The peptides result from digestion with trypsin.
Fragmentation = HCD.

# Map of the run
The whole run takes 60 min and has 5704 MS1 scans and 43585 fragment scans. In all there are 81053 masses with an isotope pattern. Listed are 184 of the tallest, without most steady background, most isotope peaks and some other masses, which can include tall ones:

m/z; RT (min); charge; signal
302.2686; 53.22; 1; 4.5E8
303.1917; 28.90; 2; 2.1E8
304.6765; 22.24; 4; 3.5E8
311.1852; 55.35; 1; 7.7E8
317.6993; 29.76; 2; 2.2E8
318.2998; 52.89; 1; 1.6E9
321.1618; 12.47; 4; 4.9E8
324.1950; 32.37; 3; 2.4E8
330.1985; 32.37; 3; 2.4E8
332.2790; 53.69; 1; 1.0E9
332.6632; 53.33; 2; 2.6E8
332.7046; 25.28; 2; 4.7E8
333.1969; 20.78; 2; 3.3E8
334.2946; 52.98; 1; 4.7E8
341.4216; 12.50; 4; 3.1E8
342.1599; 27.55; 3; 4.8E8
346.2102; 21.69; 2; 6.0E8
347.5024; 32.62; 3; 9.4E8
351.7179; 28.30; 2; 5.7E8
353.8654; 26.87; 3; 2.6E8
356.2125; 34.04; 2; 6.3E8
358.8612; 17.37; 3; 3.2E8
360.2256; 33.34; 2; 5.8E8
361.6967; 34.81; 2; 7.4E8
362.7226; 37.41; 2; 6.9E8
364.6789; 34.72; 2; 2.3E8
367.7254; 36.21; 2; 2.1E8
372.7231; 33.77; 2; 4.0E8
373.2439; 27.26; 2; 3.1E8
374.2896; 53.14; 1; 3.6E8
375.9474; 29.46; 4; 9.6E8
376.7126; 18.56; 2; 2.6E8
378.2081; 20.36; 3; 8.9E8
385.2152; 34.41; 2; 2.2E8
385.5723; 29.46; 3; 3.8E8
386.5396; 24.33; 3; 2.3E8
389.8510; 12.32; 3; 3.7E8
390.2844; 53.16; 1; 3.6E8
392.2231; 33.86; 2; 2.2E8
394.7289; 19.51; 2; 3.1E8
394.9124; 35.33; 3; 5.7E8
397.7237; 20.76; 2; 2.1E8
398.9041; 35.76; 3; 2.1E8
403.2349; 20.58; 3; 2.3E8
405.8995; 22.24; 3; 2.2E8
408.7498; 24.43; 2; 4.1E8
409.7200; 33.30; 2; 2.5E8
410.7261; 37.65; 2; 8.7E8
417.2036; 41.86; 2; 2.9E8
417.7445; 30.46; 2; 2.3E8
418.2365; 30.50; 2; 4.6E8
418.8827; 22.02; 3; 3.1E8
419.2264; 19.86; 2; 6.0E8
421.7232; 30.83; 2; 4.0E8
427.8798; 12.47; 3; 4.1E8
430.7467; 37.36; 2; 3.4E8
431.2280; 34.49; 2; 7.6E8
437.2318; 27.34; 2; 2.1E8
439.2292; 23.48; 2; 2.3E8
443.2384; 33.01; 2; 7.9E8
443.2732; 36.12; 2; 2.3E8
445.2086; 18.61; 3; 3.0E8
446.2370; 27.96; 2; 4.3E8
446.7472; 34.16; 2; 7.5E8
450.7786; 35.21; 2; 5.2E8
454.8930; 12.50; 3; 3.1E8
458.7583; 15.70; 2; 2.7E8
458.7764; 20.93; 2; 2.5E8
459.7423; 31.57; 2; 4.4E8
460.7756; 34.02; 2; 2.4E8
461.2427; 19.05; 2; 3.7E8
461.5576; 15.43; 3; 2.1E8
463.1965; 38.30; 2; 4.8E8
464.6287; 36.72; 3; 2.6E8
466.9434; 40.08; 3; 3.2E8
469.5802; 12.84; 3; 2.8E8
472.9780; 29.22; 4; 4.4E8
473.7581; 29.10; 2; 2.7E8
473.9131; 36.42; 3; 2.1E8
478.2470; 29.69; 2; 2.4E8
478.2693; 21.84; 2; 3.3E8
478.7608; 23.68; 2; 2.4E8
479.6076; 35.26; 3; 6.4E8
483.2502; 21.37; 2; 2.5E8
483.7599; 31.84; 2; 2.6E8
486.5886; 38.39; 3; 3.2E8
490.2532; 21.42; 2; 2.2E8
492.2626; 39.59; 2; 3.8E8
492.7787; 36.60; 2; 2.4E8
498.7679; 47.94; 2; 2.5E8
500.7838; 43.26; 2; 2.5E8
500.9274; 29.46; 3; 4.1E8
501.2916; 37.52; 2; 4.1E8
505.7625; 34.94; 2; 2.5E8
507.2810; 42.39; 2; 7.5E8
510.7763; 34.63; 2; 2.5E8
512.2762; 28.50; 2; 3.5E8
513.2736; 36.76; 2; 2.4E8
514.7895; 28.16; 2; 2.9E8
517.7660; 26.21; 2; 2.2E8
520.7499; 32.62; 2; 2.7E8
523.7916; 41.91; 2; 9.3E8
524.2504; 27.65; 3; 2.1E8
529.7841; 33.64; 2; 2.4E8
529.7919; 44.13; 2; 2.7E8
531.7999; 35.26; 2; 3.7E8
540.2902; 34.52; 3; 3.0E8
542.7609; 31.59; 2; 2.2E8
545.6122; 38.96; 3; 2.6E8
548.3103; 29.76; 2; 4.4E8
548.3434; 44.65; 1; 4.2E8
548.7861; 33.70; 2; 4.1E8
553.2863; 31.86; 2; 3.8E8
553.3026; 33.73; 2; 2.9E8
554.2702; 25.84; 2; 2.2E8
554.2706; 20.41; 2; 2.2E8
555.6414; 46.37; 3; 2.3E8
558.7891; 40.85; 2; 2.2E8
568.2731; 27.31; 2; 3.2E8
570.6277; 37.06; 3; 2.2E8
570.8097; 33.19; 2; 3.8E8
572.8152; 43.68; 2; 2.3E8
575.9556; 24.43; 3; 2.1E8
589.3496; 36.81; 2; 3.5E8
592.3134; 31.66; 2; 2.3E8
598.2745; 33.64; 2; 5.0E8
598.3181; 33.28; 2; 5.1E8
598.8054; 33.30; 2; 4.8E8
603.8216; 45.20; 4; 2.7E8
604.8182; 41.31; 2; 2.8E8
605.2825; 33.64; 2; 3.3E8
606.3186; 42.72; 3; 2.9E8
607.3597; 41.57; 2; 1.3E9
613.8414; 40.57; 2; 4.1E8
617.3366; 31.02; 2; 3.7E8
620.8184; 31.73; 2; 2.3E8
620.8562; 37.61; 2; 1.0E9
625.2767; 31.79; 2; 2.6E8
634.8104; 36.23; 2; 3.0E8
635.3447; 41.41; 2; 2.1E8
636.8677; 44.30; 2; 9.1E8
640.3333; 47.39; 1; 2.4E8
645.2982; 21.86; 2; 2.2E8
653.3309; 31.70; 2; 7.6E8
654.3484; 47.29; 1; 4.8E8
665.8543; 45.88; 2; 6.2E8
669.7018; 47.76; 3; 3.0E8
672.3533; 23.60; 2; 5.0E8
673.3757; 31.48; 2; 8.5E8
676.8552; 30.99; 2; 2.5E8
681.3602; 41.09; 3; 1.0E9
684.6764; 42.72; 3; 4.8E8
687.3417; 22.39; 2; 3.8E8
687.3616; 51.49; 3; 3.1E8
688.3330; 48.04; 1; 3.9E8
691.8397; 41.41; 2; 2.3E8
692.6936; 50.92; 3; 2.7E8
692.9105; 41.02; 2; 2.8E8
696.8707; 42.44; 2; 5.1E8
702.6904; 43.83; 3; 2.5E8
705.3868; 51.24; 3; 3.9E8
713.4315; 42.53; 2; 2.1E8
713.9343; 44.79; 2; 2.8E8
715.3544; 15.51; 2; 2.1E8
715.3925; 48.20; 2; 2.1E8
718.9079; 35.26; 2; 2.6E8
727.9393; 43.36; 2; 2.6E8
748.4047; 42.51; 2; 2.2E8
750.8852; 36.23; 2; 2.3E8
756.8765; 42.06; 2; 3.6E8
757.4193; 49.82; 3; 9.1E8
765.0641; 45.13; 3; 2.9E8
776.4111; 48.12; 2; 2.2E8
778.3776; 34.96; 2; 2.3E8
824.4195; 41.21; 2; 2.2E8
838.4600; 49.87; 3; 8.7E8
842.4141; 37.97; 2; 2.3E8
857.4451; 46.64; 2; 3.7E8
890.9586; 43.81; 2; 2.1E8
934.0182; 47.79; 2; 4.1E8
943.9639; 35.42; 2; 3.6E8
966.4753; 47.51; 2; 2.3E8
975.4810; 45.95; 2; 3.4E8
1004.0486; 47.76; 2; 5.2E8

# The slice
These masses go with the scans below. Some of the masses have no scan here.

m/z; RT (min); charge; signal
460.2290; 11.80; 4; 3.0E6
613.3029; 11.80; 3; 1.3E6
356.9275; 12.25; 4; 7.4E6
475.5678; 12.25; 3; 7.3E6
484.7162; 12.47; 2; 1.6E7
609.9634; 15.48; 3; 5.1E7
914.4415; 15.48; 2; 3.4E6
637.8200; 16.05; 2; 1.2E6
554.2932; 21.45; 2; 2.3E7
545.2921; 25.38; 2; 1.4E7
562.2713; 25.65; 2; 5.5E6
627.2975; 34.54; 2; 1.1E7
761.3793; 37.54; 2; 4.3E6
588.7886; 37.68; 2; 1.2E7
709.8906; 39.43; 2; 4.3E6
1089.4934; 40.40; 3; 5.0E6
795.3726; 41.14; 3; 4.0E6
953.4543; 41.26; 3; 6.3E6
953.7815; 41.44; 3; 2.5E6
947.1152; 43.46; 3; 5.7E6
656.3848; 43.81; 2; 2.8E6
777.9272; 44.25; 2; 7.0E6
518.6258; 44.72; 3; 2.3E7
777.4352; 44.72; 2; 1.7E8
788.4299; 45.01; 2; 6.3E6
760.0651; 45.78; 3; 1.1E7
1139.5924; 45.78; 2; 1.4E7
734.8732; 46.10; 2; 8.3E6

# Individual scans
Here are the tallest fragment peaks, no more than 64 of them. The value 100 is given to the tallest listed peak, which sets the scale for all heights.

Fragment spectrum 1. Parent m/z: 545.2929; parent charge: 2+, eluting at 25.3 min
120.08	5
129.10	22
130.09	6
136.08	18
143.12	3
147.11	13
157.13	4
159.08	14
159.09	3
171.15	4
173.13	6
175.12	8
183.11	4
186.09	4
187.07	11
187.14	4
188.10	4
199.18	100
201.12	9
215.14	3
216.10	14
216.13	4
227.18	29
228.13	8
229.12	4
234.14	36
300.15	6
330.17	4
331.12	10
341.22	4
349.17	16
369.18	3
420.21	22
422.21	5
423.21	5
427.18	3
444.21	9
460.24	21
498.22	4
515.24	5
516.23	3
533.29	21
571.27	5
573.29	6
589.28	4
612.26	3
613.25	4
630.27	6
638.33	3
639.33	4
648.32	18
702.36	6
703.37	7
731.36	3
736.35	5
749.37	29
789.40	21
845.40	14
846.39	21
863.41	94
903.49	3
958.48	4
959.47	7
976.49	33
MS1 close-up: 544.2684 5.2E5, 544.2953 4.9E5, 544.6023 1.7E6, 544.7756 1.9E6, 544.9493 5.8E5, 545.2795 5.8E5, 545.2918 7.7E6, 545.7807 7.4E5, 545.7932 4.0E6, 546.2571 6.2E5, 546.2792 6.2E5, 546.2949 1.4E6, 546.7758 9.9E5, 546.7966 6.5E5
Leading candidate: ILNTDLADSK
Confidence: 0.99
Other contenders: none
Fragment annotation:
  147.11 y1
  234.14 y2
  349.17 y3
  420.21 y4
  533.29 y5
  648.32 y6
  749.37 y7
  863.41 y8
  976.49 y9
  227.18 b2
  341.22 b3
  129.10 y1-H2O
  130.09 y1-NH3
  216.13 y2-H2O
  731.36 y7-H2O
  845.40 y8-H2O
  846.39 y8-NH3
  958.48 y9-H2O
  959.47 y9-NH3
  199.18 a2
  159.08 internal AD-CO
  187.07 internal AD
  188.10 internal NT-CO
  201.12 internal DL-CO
  216.10 internal NT
  228.13 internal LN
  229.12 internal DL
  300.15 internal DLA
  330.17 internal TDL
  331.12 internal NTD
  444.21 internal LNTD

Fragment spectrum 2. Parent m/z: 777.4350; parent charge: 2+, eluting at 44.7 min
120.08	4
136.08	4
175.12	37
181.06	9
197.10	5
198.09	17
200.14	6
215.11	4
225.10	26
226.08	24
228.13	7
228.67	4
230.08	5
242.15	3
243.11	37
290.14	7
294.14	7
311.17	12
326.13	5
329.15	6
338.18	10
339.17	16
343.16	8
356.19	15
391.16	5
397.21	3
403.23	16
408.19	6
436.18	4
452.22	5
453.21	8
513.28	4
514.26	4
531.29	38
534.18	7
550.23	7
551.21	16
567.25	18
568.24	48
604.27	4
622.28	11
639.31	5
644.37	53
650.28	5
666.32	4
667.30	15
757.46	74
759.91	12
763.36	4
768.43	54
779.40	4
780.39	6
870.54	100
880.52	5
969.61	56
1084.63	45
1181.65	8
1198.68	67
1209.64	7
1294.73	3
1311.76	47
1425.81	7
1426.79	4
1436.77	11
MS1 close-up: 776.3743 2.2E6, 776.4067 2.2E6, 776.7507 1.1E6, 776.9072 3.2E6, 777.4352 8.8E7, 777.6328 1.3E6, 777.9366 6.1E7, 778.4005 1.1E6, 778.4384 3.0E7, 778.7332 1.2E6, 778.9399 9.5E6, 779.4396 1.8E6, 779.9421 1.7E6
Leading candidate: QNLNDVLLLQLDR
Confidence: 0.99
Other contenders: none
Fragment annotation:
  175.12 y1
  290.14 y2
  403.23 y3
  531.29 y4
  644.37 y5
  757.46 y6
  870.54 y7
  969.61 y8
  1084.63 y9
  1198.68 y10
  1311.76 y11
  1425.81 y12
  243.11 b2
  356.19 b3
  513.28 y4-H2O
  514.26 y4-NH3
  1181.65 y10-NH3
  1294.73 y11-NH3
  225.10 b2-H2O
  226.08 b2-NH3
  338.18 b3-H2O
  339.17 b3-NH3
  452.22 b4-H2O
  453.21 b4-NH3
  567.25 b5-H2O
  568.24 b5-NH3
  666.32 b6-H2O
  667.30 b6-NH3
  779.40 b7-H2O
  780.39 b7-NH3
  215.11 a2
  768.43 p-H2O++
  200.14 internal NL-CO
  228.13 internal NL
  230.08 internal ND
  242.15 internal LQ
  329.15 internal NDV
  343.16 internal LND

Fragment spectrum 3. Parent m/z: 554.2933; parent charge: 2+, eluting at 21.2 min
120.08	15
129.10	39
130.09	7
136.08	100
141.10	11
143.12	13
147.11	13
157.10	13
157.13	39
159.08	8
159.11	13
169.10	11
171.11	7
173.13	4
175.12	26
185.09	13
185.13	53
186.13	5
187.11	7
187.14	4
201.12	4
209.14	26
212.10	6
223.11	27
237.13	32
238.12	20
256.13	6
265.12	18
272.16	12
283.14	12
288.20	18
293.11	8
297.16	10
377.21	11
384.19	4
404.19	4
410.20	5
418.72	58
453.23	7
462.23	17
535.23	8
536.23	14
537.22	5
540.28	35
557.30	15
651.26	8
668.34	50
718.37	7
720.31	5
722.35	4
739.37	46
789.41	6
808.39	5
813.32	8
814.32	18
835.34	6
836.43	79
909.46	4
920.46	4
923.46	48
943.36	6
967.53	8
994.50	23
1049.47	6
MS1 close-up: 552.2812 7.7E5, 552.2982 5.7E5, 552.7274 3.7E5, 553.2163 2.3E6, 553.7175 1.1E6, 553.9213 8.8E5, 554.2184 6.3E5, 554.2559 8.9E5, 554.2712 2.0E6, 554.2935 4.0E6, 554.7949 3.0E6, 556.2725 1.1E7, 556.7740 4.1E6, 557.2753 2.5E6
Leading candidate: LASPAQYTTR
Confidence: 0.99
Other contenders: none
Fragment annotation:
  175.12 y1
  377.21 y3
  540.28 y4
  668.34 y5
  739.37 y6
  836.43 y7
  418.72 y7++
  923.46 y8
  462.23 y8++
  994.50 y9
  185.13 b2
  272.16 b3
  722.35 y6-NH3
  410.20 y7-NH3++
  453.23 y8-H2O++
  157.13 a2
  141.10 internal PA-CO
  157.10 internal SP-CO
  159.08 internal AS
  169.10 internal PA
  185.09 internal SP
  238.12 internal ASP-H2O
  256.13 internal ASP
  265.12 internal YT
  297.16 internal PAQ
  384.19 internal SPAQ
  136.08 imm Y

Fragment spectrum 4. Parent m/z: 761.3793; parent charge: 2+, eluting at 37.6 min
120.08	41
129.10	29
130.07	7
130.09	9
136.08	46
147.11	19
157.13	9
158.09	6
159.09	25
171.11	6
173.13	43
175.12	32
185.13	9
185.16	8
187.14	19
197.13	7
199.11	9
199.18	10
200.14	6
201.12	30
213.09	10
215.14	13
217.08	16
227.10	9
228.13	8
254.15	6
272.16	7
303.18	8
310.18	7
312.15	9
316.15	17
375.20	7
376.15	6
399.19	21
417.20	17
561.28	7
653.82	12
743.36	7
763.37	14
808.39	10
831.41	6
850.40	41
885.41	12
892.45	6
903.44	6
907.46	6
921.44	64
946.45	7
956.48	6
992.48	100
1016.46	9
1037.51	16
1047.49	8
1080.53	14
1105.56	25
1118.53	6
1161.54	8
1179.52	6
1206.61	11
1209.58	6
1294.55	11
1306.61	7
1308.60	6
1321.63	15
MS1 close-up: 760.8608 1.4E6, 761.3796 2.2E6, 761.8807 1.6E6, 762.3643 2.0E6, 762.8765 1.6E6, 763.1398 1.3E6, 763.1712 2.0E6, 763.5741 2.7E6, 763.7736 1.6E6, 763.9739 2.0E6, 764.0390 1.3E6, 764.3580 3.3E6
Leading candidate: no peptide assigned

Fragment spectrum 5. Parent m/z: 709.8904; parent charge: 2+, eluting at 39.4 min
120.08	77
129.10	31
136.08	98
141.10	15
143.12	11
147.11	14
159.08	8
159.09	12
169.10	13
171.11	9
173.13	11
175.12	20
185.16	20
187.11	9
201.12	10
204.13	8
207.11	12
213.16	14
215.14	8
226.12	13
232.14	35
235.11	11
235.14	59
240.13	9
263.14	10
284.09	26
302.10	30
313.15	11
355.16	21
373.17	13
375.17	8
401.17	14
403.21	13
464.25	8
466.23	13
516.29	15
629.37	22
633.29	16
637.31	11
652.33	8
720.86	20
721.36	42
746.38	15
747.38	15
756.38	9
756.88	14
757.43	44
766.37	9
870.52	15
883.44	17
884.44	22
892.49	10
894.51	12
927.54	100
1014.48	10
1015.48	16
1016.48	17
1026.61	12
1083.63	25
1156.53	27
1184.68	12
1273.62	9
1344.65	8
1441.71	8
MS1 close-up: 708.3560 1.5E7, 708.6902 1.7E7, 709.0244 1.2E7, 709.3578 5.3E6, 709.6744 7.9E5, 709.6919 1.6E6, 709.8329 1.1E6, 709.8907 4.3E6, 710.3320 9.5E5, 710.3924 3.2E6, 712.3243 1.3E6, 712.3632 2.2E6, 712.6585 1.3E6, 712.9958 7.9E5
Leading candidate: FSTGVGIQLLNNR
Confidence: 0.75
Other contenders: FSTGVGLQLLNNR [0.20]
Fragment annotation for the first candidate:
  175.12 y1
  403.21 y3
  516.29 y4
  629.37 y5
  757.43 y6
  870.52 y7
  927.54 y8
  1026.61 y9
  1083.63 y10
  1184.68 y11
  235.11 b2
  375.17 b4-H2O
  207.11 a2
  120.08 imm F

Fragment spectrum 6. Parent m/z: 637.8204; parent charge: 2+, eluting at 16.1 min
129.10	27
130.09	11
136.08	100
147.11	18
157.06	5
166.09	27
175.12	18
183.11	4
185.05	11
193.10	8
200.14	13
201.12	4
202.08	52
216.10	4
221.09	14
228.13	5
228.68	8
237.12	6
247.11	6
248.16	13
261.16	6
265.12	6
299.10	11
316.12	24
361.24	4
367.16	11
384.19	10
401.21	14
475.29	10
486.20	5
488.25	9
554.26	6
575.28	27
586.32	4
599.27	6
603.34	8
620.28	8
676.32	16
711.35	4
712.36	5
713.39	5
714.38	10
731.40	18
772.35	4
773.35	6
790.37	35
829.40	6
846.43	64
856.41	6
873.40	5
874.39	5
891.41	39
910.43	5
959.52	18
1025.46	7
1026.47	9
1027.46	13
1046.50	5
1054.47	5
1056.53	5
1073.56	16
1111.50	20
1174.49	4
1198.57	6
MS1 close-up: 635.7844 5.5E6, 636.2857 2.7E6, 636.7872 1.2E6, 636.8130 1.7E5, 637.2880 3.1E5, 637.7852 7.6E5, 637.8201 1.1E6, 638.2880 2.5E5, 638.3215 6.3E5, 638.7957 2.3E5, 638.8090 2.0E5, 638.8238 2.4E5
Leading candidate: SNNIDQQNLTK
Confidence: 0.99
Other contenders: none
Fragment annotation:
  147.11 y1
  248.16 y2
  361.24 y3
  475.29 y4
  603.34 y5
  731.40 y6
  846.43 y7
  959.52 y8
  1073.56 y9
  202.08 b2
  316.12 b3
  129.10 y1-H2O
  130.09 y1-NH3
  586.32 y5-NH3
  713.39 y6-H2O
  714.38 y6-NH3
  829.40 y7-NH3
  1056.53 y9-NH3
  185.05 b2-NH3
  299.10 b3-NH3
  1111.50 b10-NH3
  486.20 internal DQQN

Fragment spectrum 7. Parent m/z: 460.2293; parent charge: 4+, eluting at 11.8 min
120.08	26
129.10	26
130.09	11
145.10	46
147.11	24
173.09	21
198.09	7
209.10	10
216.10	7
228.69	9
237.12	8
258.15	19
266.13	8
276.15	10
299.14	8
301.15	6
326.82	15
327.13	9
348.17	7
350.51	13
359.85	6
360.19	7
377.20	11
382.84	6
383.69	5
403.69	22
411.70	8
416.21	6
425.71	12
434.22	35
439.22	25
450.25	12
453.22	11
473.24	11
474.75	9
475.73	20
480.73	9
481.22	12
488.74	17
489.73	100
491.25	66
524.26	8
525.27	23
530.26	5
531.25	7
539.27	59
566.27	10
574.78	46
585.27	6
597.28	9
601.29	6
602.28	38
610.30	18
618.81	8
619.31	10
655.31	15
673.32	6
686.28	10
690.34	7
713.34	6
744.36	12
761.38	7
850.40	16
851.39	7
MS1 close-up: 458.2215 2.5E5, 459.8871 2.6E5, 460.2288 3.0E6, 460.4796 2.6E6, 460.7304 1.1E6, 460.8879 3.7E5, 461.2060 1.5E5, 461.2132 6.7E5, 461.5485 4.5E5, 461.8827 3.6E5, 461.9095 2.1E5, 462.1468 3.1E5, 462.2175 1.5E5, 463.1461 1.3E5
Leading candidate: TAFQHQHQVAAQGGTEK
Confidence: 0.99
Other contenders: none
Fragment annotation:
  147.11 y1
  276.15 y2
  377.20 y3
  434.22 y4
  491.25 y5
  619.31 y6
  690.34 y7
  761.38 y8
  173.09 b2
  585.27 b5
  713.34 b6
  850.40 b7
  425.71 b7++
  489.73 b8++
  326.82 b8+++
  539.27 b9++
  359.85 b9+++
  574.78 b10++
  610.30 b11++
  129.10 y1-H2O
  130.09 y1-NH3
  258.15 y2-H2O
  416.21 y4-H2O
  209.10 y4-NH3++
  473.24 y5-H2O
  237.12 y5-H2O++
  601.29 y6-H2O
  602.28 y6-NH3
  301.15 y6-H2O++
  673.32 y7-NH3
  744.36 y8-NH3
  618.81 y12-NH3++
  348.17 b6-H2O++
  480.73 b8-H2O++
  481.22 b8-NH3++
  530.26 b9-H2O++
  566.27 b10-NH3++
  145.10 a2
  198.09 internal GGT-H2O
  216.10 internal GGT
  266.13 internal QH
  120.08 imm F

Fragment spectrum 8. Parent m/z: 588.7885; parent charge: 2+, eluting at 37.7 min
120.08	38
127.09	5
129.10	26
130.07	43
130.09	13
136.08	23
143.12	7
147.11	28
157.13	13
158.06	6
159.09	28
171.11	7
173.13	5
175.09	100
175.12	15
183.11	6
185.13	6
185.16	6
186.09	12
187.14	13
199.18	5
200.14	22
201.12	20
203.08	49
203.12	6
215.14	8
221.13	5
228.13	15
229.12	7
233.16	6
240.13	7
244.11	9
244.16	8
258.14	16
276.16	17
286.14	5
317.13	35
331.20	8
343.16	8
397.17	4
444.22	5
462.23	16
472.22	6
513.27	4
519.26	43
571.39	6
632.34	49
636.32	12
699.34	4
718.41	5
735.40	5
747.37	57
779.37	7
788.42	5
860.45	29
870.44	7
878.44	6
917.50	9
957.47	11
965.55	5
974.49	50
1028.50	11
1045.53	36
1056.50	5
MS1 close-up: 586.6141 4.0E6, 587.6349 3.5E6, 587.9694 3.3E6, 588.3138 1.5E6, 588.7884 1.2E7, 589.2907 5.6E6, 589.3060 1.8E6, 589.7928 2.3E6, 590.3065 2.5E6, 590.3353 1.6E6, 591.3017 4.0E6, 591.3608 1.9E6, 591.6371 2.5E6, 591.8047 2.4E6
Leading candidate: MANLDLGWEK
Confidence: 0.99
Other contenders: none
Fragment annotation:
  147.11 y1
  276.16 y2
  462.23 y3
  519.26 y4
  632.34 y5
  747.37 y6
  860.45 y7
  974.49 y8
  1045.53 y9
  203.08 b2
  317.13 b3
  129.10 y1-H2O
  130.09 y1-NH3
  258.14 y2-H2O
  444.22 y3-H2O
  957.47 y8-NH3
  1028.50 y9-NH3
  175.09 a2
  143.12 internal LG-CO
  171.11 internal LG
  186.09 internal AN
  200.14 internal NL-CO
  201.12 internal LD-CO
  228.13 internal NL
  229.12 internal LD
  244.11 internal GW
  286.14 internal DLG
  343.16 internal NLD
  472.22 internal DLGW
  159.09 imm W

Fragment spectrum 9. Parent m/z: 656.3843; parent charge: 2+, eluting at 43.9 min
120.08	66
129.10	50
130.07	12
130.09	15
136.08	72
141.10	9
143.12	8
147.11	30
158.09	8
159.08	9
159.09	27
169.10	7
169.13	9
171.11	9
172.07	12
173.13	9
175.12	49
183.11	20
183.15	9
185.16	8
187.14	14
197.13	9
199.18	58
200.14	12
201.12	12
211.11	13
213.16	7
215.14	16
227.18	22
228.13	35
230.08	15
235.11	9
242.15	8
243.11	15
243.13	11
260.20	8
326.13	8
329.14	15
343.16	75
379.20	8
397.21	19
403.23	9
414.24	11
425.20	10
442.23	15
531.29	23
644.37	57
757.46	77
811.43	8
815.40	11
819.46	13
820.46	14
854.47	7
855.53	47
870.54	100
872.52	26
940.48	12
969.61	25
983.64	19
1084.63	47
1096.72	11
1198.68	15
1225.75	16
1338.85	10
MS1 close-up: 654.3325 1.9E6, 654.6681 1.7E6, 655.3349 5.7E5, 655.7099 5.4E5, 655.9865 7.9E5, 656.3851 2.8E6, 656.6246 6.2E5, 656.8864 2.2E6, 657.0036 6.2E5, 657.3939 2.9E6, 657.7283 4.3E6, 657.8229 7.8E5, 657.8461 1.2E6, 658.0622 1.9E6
Relative to scan 2, the neutral mass is about 242.10 Da lighter. Shared peaks include that scan's y3, y4, y5, y6, y7, y8, y9 and y10.
Leading candidate: LNDVLLLQLDR
Confidence: 0.99
Other contenders: none
Fragment annotation:
  175.12 y1
  403.23 y3
  531.29 y4
  644.37 y5
  757.46 y6
  870.54 y7
  969.61 y8
  1084.63 y9
  1198.68 y10
  228.13 b2
  343.16 b3
  442.23 b4
  158.09 y1-NH3
  211.11 b2-NH3
  326.13 b3-NH3
  425.20 b4-NH3
  200.14 a2
  414.24 a4
  185.16 internal VL-CO
  199.18 internal LL-CO
  213.16 internal VL
  227.18 internal LL
  230.08 internal ND
  242.15 internal LQ
  329.14 internal NDV

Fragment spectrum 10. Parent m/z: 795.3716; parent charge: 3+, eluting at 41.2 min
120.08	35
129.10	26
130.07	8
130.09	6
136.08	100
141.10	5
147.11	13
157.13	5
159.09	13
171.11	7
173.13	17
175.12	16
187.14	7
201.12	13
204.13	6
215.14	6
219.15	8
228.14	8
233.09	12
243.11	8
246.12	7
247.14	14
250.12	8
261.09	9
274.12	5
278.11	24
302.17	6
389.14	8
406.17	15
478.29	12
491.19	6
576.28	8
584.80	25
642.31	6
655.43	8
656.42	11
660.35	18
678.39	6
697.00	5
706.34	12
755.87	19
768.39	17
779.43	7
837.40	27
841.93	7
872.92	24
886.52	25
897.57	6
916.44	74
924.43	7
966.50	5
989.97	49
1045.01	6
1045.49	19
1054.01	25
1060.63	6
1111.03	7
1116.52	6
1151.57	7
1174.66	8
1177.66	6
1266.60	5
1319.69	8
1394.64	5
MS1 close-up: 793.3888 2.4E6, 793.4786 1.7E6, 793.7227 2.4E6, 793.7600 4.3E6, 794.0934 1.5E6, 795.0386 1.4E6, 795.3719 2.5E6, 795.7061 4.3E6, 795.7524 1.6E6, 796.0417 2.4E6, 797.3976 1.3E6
Leading candidate: YNQFSAYVQDQVNFSDRFR
Confidence: 0.99
Other contenders: none
Fragment annotation:
  175.12 y1
  478.29 y3
  584.80 y9++
  642.31 y10++
  706.34 y11++
  755.87 y12++
  837.40 y13++
  872.92 y14++
  916.44 y15++
  989.97 y16++
  1054.01 y17++
  1111.03 y18++
  278.11 b2
  406.17 b3
  576.28 y4-NH3
  924.43 y7-NH3
  1151.57 y9-NH3
  1266.60 y10-NH3
  1394.64 y11-NH3
  1045.49 y17-NH3++
  261.09 b2-NH3
  389.14 b3-NH3
  250.12 a2
  228.14 internal VQ
  243.11 internal NQ
  120.08 imm F
  136.08 imm Y

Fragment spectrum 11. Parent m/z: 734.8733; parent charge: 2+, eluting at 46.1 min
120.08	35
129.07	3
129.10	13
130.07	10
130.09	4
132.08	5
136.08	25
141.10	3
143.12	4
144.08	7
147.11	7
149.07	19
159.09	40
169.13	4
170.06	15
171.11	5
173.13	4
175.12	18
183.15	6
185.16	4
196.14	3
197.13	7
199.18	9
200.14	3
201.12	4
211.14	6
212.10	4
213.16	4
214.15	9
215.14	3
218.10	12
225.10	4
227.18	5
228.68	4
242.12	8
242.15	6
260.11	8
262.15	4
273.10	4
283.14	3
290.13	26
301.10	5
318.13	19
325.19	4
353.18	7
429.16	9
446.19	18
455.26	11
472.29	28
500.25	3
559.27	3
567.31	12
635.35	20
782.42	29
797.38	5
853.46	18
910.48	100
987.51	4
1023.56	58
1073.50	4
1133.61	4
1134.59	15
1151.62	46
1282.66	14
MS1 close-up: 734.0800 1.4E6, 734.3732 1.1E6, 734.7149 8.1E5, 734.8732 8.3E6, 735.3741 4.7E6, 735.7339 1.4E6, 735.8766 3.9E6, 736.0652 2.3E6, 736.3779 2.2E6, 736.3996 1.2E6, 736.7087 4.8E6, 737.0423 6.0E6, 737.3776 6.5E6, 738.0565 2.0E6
Leading candidate: WMQLGAFYPLSR
Confidence: 0.99
Other contenders: none
Fragment annotation:
  175.12 y1
  262.15 y2
  472.29 y4
  635.35 y5
  782.42 y6
  853.46 y7
  910.48 y8
  1023.56 y9
  1151.62 y10
  1282.66 y11
  318.13 b2
  446.19 b3
  559.27 b4
  455.26 y4-NH3
  1133.61 y10-H2O
  1134.59 y10-NH3
  567.31 y10-H2O++
  429.16 b3-NH3
  290.13 a2
  129.07 internal GA
  143.12 internal LG-CO
  171.11 internal LG
  173.13 internal LS-CO
  183.15 internal PL-CO
  201.12 internal LS
  211.14 internal PL
  214.15 internal QL-CO
  242.15 internal QL
  260.11 internal MQ
  120.08 imm F
  136.08 imm Y
  159.09 imm W

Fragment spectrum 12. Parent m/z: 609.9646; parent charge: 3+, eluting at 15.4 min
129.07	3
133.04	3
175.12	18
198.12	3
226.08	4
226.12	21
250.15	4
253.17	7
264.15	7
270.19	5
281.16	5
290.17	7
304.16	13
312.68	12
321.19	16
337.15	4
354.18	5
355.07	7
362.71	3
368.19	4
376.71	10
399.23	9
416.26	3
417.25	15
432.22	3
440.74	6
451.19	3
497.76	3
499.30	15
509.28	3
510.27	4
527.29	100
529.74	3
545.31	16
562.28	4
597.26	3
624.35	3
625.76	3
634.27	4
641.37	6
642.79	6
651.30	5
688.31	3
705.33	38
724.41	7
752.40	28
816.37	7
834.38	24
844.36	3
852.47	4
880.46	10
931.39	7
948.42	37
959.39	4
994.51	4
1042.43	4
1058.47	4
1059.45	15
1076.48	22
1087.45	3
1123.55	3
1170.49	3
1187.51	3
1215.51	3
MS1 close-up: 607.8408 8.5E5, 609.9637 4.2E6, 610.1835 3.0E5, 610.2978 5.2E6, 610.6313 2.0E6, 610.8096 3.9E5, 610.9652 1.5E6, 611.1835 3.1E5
Leading candidate: LREQPQQNEC[+57.0215]QLER
Confidence: 0.99
Other contenders: none
Fragment annotation:
  175.12 y1
  304.16 y2
  417.25 y3
  545.31 y4
  705.33 y5
  834.38 y6
  948.42 y7
  1076.48 y8
  651.30 y10++
  270.19 b2
  399.23 b3
  527.29 b4
  264.15 b4++
  624.35 b5
  312.68 b5++
  752.40 b6
  376.71 b6++
  880.46 b7
  440.74 b7++
  994.51 b8
  497.76 b8++
  1123.55 b9
  562.28 b9++
  688.31 y5-NH3
  816.37 y6-H2O
  931.39 y7-NH3
  1058.47 y8-H2O
  1059.45 y8-NH3
  529.74 y8-H2O++
  1187.51 y9-NH3
  642.79 y10-NH3++
  253.17 b2-NH3
  509.28 b4-H2O
  510.27 b4-NH3
  368.19 b6-NH3++
  432.22 b7-NH3++
  499.30 a4
  724.41 a6
  852.47 a7
  198.12 internal QP-CO
  226.12 internal QP
  354.18 internal QPQ
  597.26 internal PQQNE
  133.04 imm C(cam)

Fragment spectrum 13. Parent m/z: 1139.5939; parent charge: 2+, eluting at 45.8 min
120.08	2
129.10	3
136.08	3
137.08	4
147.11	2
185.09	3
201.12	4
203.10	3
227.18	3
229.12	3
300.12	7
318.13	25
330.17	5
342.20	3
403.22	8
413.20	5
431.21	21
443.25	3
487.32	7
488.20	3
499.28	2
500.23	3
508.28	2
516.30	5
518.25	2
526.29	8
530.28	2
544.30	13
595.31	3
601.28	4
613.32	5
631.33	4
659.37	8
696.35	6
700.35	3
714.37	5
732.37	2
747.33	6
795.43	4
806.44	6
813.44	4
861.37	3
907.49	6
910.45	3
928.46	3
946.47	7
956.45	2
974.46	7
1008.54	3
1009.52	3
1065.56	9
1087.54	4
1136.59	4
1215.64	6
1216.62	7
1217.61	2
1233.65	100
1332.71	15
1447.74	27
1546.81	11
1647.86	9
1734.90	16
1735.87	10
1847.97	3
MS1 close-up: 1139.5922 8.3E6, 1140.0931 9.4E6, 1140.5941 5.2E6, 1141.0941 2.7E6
Leading candidate: TTDLLSTVDVPAGTTFGDNLLK
Confidence: 0.99
Other contenders: none
Fragment annotation:
  147.11 y1
  487.32 y4
  659.37 y6
  806.44 y7
  907.49 y8
  1008.54 y9
  1065.56 y10
  1136.59 y11
  1233.65 y12
  1332.71 y13
  1447.74 y14
  1546.81 y15
  1647.86 y16
  1734.90 y17
  1847.97 y18
  203.10 b2
  318.13 b3
  431.21 b4
  544.30 b5
  631.33 b6
  732.37 b7
  946.47 b9
  129.10 y1-H2O
  1215.64 y12-H2O
  1216.62 y12-NH3
  185.09 b2-H2O
  300.12 b3-H2O
  413.20 b4-H2O
  526.29 b5-H2O
  613.32 b6-H2O
  714.37 b7-H2O
  813.44 b8-H2O
  928.46 b9-H2O
  516.30 a5
  201.12 internal LS
  227.18 internal LL
  229.12 internal DL
  330.17 internal TDL
  342.20 internal DLL
  443.25 internal TDLL
  120.08 imm F

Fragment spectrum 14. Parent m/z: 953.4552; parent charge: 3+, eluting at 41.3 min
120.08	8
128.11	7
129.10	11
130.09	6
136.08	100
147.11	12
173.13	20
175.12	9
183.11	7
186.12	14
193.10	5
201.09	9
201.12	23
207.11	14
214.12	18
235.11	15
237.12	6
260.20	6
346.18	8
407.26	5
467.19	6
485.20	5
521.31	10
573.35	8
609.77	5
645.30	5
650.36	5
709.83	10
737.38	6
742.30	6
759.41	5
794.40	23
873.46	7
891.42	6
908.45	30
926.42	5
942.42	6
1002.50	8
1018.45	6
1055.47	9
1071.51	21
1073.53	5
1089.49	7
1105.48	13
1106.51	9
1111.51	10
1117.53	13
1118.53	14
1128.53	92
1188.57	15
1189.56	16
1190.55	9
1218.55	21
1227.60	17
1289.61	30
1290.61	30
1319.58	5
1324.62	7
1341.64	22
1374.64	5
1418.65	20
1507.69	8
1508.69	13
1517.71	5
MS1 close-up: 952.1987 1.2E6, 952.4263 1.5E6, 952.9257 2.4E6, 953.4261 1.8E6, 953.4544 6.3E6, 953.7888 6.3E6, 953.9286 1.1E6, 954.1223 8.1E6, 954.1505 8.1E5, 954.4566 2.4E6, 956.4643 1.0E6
Leading candidate: VTYGYDDKYLAEVNVGYNGSENFLK
Confidence: 0.99
Other contenders: none
Fragment annotation:
  147.11 y1
  260.20 y2
  407.26 y3
  521.31 y4
  737.38 y6
  794.40 y7
  908.45 y8
  1071.51 y9
  1128.53 y10
  1227.60 y11
  1341.64 y12
  201.12 b2
  942.42 b8
  1105.48 b9
  1289.61 b11
  645.30 b11++
  1418.65 b12
  709.83 b12++
  1517.71 b13
  129.10 y1-H2O
  130.09 y1-NH3
  891.42 y8-NH3
  1111.51 y10-NH3
  1324.62 y12-NH3
  183.11 b2-H2O
  346.18 b3-H2O
  173.13 a2
  186.12 internal VN-CO
  201.09 internal AE
  214.12 internal VN
  485.20 internal TYGY
  120.08 imm F
  136.08 imm Y
  1290.61 b11 iso1

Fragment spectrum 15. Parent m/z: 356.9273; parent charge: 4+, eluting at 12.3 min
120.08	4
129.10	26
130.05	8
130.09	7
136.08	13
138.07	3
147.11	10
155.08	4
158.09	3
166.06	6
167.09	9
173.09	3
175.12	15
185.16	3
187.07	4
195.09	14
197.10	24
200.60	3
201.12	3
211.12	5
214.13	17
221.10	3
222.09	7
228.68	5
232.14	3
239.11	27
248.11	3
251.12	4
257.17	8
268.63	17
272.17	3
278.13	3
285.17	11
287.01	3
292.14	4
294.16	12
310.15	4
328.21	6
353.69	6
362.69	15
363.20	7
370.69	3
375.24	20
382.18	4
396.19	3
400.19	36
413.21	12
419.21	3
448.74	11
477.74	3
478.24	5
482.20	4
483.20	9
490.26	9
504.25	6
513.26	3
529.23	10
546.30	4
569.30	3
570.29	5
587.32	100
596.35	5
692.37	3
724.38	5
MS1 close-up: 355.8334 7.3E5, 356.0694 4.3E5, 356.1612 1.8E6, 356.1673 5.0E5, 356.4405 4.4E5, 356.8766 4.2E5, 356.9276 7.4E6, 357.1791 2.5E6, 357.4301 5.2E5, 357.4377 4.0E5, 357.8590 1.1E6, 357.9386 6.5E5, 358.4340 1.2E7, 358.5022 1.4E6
Leading candidate: GRADEATHPDSLR
Confidence: 0.99
Other contenders: none
Fragment annotation:
  175.12 y1
  375.24 y3
  490.26 y4
  587.32 y5
  294.16 y5++
  724.38 y6
  362.69 y6++
  413.21 y7++
  448.74 y8++
  513.26 y9++
  214.13 b2
  285.17 b3
  400.19 b4
  200.60 b4++
  529.23 b5
  158.09 y1-NH3
  569.30 y5-H2O
  570.29 y5-NH3
  353.69 y6-H2O++
  504.25 y9-H2O++
  197.10 b2-NH3
  382.18 b4-H2O
  257.17 a3
  155.08 internal AT-H2O
  173.09 internal AT
  187.07 internal AD
  201.12 internal SL
  211.12 internal TH-CO
  221.10 internal TH-H2O
  239.11 internal TH
  292.14 internal ATH-H2O
  310.15 internal ATH

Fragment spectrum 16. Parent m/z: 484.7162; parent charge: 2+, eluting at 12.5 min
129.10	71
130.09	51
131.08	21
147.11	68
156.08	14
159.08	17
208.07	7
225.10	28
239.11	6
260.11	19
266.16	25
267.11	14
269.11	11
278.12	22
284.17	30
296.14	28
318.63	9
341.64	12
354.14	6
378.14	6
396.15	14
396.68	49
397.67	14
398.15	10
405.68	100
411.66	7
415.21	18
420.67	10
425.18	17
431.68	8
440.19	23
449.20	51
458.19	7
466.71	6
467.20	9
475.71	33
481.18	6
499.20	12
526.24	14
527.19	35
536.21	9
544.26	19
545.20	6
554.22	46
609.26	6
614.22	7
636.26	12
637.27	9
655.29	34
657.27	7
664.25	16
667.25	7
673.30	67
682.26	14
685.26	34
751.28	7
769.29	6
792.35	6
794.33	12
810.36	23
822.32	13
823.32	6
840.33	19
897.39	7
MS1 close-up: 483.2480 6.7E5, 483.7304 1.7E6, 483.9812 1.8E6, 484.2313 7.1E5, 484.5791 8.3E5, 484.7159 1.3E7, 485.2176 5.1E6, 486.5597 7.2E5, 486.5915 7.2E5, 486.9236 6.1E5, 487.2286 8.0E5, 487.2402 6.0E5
Leading candidate: ASHEEMHK
Confidence: 0.99
Other contenders: none
Fragment annotation:
  147.11 y1
  284.17 y2
  415.21 y3
  544.26 y4
  673.30 y5
  810.36 y6
  405.68 y6++
  897.39 y7
  449.20 y7++
  159.08 b2
  296.14 b3
  425.18 b4
  554.22 b5
  685.26 b6
  822.32 b7
  411.66 b7++
  129.10 y1-H2O
  130.09 y1-NH3
  266.16 y2-H2O
  526.24 y4-H2O
  655.29 y5-H2O
  792.35 y6-H2O
  396.68 y6-H2O++
  440.19 y7-H2O++
  278.12 b3-H2O
  536.21 b5-H2O
  667.25 b6-H2O
  131.08 a2
  657.27 a6
  794.33 a7
  475.71 p-H2O++
  225.10 internal SH
  239.11 internal HE-CO
  267.11 internal HE
  269.11 internal MH
  354.14 internal SHE
  378.14 internal HEE-H2O
  396.15 internal HEE
  398.15 internal EMH
  527.19 internal HEEM

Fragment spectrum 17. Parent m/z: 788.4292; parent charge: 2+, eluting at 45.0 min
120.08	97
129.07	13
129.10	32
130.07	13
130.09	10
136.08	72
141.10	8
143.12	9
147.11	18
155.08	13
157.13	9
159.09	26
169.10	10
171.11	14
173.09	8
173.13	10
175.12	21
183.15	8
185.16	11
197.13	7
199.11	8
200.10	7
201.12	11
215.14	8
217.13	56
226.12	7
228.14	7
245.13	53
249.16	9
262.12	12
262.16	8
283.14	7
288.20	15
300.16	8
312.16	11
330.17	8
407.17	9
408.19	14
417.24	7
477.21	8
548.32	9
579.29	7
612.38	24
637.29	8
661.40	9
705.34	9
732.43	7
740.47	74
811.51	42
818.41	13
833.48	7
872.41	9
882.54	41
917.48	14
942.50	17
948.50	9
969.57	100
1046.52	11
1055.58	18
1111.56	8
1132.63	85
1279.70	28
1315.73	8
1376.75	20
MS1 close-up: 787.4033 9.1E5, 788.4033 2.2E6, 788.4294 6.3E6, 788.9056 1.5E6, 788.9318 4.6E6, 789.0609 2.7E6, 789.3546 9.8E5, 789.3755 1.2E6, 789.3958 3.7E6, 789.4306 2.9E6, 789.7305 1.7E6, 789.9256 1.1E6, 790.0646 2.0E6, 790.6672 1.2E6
Leading candidate: GAAPFYSAAPLIELR
Confidence: 0.99
Other contenders: none
Fragment annotation:
  175.12 y1
  288.20 y2
  417.24 y3
  740.47 y6
  811.51 y7
  882.54 y8
  969.57 y9
  1132.63 y10
  1279.70 y11
  1376.75 y12
  129.07 b2
  200.10 b3
  1046.52 b11
  141.10 internal AP-CO
  169.10 internal AP
  217.13 internal PF-CO
  245.13 internal PF
  408.19 internal PFY
  120.08 imm F
  136.08 imm Y

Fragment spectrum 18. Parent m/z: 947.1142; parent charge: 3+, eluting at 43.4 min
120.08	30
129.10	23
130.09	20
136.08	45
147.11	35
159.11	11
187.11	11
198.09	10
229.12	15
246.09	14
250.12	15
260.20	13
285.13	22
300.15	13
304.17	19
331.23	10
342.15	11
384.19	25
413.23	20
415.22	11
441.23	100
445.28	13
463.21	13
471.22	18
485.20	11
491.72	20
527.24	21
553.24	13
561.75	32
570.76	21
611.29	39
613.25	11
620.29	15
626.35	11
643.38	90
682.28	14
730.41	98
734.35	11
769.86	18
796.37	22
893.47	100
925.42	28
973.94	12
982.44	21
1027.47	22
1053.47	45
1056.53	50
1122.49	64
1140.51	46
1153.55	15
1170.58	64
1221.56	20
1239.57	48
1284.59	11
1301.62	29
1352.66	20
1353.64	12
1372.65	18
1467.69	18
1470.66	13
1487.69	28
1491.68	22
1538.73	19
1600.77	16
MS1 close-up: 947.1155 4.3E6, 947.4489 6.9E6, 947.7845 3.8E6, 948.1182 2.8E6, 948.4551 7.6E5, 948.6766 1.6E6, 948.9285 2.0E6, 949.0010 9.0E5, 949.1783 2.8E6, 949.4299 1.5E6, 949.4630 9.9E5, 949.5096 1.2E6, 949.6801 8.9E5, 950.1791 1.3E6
Leading candidate: HFGVPSGNEGASVLDAMNYYSPTNAIK
Confidence: 0.99
Other contenders: none
Fragment annotation:
  147.11 y1
  260.20 y2
  331.23 y3
  445.28 y4
  643.38 y6
  730.41 y7
  893.47 y8
  1056.53 y9
  1170.58 y10
  1301.62 y11
  1372.65 y12
  1487.69 y13
  1600.77 y14
  285.13 b2
  342.15 b3
  441.23 b4
  796.37 b8
  925.42 b9
  463.21 b9++
  982.44 b10
  491.72 b10++
  1053.47 b11
  527.24 b11++
  1140.51 b12
  570.76 b12++
  1239.57 b13
  620.29 b13++
  1352.66 b14
  1467.69 b15
  734.35 b15++
  1538.73 b16
  769.86 b16++
  973.94 b19++
  129.10 y1-H2O
  130.09 y1-NH3
  626.35 y6-NH3
  1153.55 y10-NH3
  1284.59 y11-NH3
  1470.66 y13-NH3
  1122.49 b12-H2O
  561.75 b12-H2O++
  1221.56 b13-H2O
  611.29 b13-H2O++
  413.23 a4
  159.11 internal SV-CO
  187.11 internal SV
  229.12 internal LD
  246.09 internal MN
  300.15 internal LDA
  304.17 internal FGV
  384.19 internal PTNA
  415.22 internal SVLD
  485.20 internal PSGNE
  120.08 imm F
  136.08 imm Y

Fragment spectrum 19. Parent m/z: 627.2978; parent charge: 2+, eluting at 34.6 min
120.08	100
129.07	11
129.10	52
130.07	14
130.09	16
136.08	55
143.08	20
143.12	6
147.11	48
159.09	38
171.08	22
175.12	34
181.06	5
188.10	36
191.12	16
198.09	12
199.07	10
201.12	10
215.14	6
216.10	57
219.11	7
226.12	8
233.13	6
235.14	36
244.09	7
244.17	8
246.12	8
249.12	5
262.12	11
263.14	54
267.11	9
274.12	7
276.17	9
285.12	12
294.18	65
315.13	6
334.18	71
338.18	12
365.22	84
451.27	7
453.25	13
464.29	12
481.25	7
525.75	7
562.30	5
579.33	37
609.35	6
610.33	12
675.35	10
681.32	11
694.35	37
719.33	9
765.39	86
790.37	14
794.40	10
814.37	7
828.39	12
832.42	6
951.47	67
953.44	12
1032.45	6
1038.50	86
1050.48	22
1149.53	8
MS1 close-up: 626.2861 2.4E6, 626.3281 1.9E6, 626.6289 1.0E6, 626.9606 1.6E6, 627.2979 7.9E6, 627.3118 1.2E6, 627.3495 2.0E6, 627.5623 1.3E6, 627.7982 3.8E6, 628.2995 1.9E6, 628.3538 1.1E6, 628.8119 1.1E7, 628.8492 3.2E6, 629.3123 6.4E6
Leading candidate: NTSWADQLYR
Confidence: 0.99
Other contenders: none
Fragment annotation:
  175.12 y1
  338.18 y2
  451.27 y3
  579.33 y4
  694.35 y5
  765.39 y6
  951.47 y7
  1038.50 y8
  216.10 b2
  562.30 y4-NH3
  198.09 b2-H2O
  199.07 b2-NH3
  285.12 b3-H2O
  188.10 a2
  315.13 internal ADQ
  136.08 imm Y
  159.09 imm W

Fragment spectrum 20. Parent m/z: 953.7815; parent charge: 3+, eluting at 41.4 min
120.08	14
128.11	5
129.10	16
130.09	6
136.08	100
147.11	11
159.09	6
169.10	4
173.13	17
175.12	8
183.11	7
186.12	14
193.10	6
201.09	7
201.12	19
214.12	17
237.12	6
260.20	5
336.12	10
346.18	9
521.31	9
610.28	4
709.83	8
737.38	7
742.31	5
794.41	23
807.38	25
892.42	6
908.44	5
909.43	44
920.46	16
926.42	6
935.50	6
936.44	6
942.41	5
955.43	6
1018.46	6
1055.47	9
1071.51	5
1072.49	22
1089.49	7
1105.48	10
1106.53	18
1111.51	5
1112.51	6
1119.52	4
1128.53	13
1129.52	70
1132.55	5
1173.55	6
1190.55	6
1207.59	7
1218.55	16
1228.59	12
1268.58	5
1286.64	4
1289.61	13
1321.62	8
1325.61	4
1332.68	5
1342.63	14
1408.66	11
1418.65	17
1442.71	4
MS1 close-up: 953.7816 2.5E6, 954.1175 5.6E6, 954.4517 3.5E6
Against scan 14, the neutral mass is about 0.98 Da heavier. Shared peaks include scan 14's b11, b12, b12++, y1, y2, y4, y6 and y7. Moved by the same mass: that scan's y8 to 909.43, y9 to 1072.49, y10 to 1129.52, y11 to 1228.59, y12 to 1342.63.
Leading candidate: VTYGYDDKYLAEVNVGYN[+0.9840]GSENFLK
Confidence: 0.98
Other contenders: none
Fragment annotation:
  147.11 y1
  260.20 y2
  521.31 y4
  737.38 y6
  794.41 y7
  909.43 y8
  1072.49 y9
  1129.52 y10
  1228.59 y11
  1342.63 y12
  201.12 b2
  1105.48 b9
  1289.61 b11
  1418.65 b12
  709.83 b12++
  129.10 y1-H2O
  130.09 y1-NH3
  1055.47 y9-NH3
  1111.51 y10-H2O
  1325.61 y12-NH3
  183.11 b2-H2O
  346.18 b3-H2O
  807.38 b14-H2O++
  173.13 a2
  186.12 internal VN-CO
  201.09 internal AE
  214.12 internal VN
  336.12 internal GYD
  120.08 imm F
  136.08 imm Y
  1112.51 y10-H2O iso1

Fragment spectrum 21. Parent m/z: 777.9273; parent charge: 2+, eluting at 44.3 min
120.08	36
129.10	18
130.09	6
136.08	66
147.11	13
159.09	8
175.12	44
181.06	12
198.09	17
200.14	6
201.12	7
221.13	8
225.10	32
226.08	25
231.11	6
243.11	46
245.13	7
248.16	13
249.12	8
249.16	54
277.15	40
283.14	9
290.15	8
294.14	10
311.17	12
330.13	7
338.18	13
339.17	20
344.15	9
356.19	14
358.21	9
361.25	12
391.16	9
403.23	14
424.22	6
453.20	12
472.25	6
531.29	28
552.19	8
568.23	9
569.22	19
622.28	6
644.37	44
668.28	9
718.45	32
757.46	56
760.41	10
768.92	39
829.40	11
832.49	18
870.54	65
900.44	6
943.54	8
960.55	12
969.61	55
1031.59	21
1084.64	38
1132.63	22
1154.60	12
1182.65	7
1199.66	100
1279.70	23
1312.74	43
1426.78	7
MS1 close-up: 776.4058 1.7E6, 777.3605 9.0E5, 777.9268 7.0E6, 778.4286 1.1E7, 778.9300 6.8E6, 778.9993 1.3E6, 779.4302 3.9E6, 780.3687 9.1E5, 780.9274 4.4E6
Against scan 2, this peptide measures about 0.98 Da heavier. The peaks in common include scan 2's y2, y3, y4, y5, y6, y7, y8 and y9. Moved by the same mass: that scan's y10 to 1199.66, y11 to 1312.74, y12 to 1426.78.
Leading candidate: QNLN[+0.9840]DVLLLQLDR
Confidence: 0.99
Other contenders: none
Fragment annotation:
  175.12 y1
  290.15 y2
  403.23 y3
  531.29 y4
  644.37 y5
  757.46 y6
  870.54 y7
  969.61 y8
  1084.64 y9
  1199.66 y10
  1312.74 y11
  1426.78 y12
  243.11 b2
  356.19 b3
  1182.65 y10-NH3
  225.10 b2-H2O
  226.08 b2-NH3
  338.18 b3-H2O
  339.17 b3-NH3
  453.20 b4-H2O
  568.23 b5-H2O
  569.22 b5-NH3
  668.28 b6-NH3
  768.92 p-H2O++
  330.13 internal N[+0.9840]DV
  344.15 internal LN[+0.9840]D

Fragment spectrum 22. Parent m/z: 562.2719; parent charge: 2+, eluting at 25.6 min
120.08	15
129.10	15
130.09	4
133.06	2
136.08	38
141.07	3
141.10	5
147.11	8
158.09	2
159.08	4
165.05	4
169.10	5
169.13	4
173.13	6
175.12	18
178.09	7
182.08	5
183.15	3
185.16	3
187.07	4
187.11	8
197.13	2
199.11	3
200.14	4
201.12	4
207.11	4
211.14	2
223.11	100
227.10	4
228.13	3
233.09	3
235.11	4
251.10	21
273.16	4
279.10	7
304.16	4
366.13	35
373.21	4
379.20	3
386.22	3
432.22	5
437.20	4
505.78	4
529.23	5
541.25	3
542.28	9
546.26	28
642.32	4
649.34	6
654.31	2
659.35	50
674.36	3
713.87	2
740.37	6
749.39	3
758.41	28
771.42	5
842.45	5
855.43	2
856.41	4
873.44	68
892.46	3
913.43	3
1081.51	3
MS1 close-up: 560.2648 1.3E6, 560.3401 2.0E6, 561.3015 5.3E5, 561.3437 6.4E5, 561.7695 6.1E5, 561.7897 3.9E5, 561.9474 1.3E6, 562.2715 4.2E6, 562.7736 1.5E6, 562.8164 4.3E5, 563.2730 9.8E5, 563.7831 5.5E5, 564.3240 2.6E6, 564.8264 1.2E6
Leading candidate: SYDVLNQER
Confidence: 0.99
Other contenders: none
Fragment annotation:
  175.12 y1
  304.16 y2
  432.22 y3
  546.26 y4
  659.35 y5
  758.41 y6
  873.44 y7
  251.10 b2
  366.13 b3
  158.09 y1-NH3
  529.23 y4-NH3
  642.32 y5-NH3
  855.43 y7-H2O
  856.41 y7-NH3
  233.09 b2-H2O
  223.11 a2
  200.14 internal LN-CO
  228.13 internal LN
  279.10 internal YD
  136.08 imm Y

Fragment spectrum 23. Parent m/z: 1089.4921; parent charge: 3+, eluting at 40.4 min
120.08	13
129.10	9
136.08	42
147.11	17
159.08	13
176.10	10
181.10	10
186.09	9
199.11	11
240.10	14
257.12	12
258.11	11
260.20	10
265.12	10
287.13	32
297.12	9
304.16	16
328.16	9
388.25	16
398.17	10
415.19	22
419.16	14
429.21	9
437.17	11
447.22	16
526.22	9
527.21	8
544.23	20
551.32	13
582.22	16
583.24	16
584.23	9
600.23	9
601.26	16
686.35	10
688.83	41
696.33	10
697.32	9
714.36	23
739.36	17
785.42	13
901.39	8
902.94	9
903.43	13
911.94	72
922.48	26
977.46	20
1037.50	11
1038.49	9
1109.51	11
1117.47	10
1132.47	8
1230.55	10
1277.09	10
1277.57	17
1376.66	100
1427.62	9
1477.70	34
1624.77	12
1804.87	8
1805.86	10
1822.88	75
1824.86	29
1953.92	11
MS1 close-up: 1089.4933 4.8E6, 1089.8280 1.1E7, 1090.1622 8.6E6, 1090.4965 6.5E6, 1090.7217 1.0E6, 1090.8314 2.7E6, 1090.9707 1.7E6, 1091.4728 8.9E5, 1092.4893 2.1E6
Leading candidate: TGQQEGIGDYTYMPTFTPNQDHAYYGAIK
Confidence: 0.99
Other contenders: none
Fragment annotation:
  147.11 y1
  260.20 y2
  388.25 y4
  551.32 y5
  785.42 y7
  922.48 y8
  1037.50 y9
  1376.66 y12
  688.83 y12++
  1477.70 y13
  739.36 y13++
  1624.77 y14
  1822.88 y16
  911.94 y16++
  1953.92 y17
  977.46 y17++
  1109.51 y19++
  159.08 b2
  287.13 b3
  415.19 b4
  544.23 b5
  601.26 b6
  129.10 y1-H2O
  1804.87 y16-H2O
  1805.86 y16-NH3
  902.94 y16-H2O++
  903.43 y16-NH3++
  398.17 b4-NH3
  526.22 b5-H2O
  527.21 b5-NH3
  584.23 b6-NH3
  696.33 b7-H2O
  697.32 b7-NH3
  181.10 internal PT-H2O
  186.09 internal GQ
  199.11 internal PT
  240.10 internal QE-H2O
  257.12 internal QQ
  258.11 internal QE
  265.12 internal YT
  437.17 internal GDYT
  447.22 internal PTFT
  120.08 imm F
  136.08 imm Y

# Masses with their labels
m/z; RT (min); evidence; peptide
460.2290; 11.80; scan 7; TAFQHQHQVAAQGGTEK
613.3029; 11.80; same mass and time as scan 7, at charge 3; TAFQHQHQVAAQGGTEK
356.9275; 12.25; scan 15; GRADEATHPDSLR
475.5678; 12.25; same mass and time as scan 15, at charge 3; GRADEATHPDSLR
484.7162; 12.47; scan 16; ASHEEMHK
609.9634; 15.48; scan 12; LREQPQQNEC[+57.0215]QLER
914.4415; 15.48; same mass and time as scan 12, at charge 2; LREQPQQNEC[+57.0215]QLER
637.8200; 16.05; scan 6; SNNIDQQNLTK
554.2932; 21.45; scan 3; LASPAQYTTR
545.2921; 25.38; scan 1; ILNTDLADSK
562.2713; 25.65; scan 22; SYDVLNQER
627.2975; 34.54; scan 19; NTSWADQLYR
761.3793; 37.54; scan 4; unlabelled
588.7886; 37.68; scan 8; MANLDLGWEK
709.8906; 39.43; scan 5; FSTGVGIQLLNNR (I or L uncertain)
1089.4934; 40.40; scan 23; TGQQEGIGDYTYMPTFTPNQDHAYYGAIK
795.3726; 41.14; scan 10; YNQFSAYVQDQVNFSDRFR
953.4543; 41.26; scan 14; VTYGYDDKYLAEVNVGYNGSENFLK
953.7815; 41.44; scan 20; VTYGYDDKYLAEVNVGYN[+0.9840]GSENFLK
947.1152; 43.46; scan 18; HFGVPSGNEGASVLDAMNYYSPTNAIK
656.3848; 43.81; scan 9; LNDVLLLQLDR
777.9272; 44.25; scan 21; QNLN[+0.9840]DVLLLQLDR
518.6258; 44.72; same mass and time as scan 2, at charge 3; QNLNDVLLLQLDR
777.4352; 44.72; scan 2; QNLNDVLLLQLDR
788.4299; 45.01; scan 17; GAAPFYSAAPLIELR
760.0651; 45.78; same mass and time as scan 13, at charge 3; TTDLLSTVDVPAGTTFGDNLLK
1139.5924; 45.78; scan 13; TTDLLSTVDVPAGTTFGDNLLK
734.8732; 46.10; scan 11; WMQLGAFYPLSR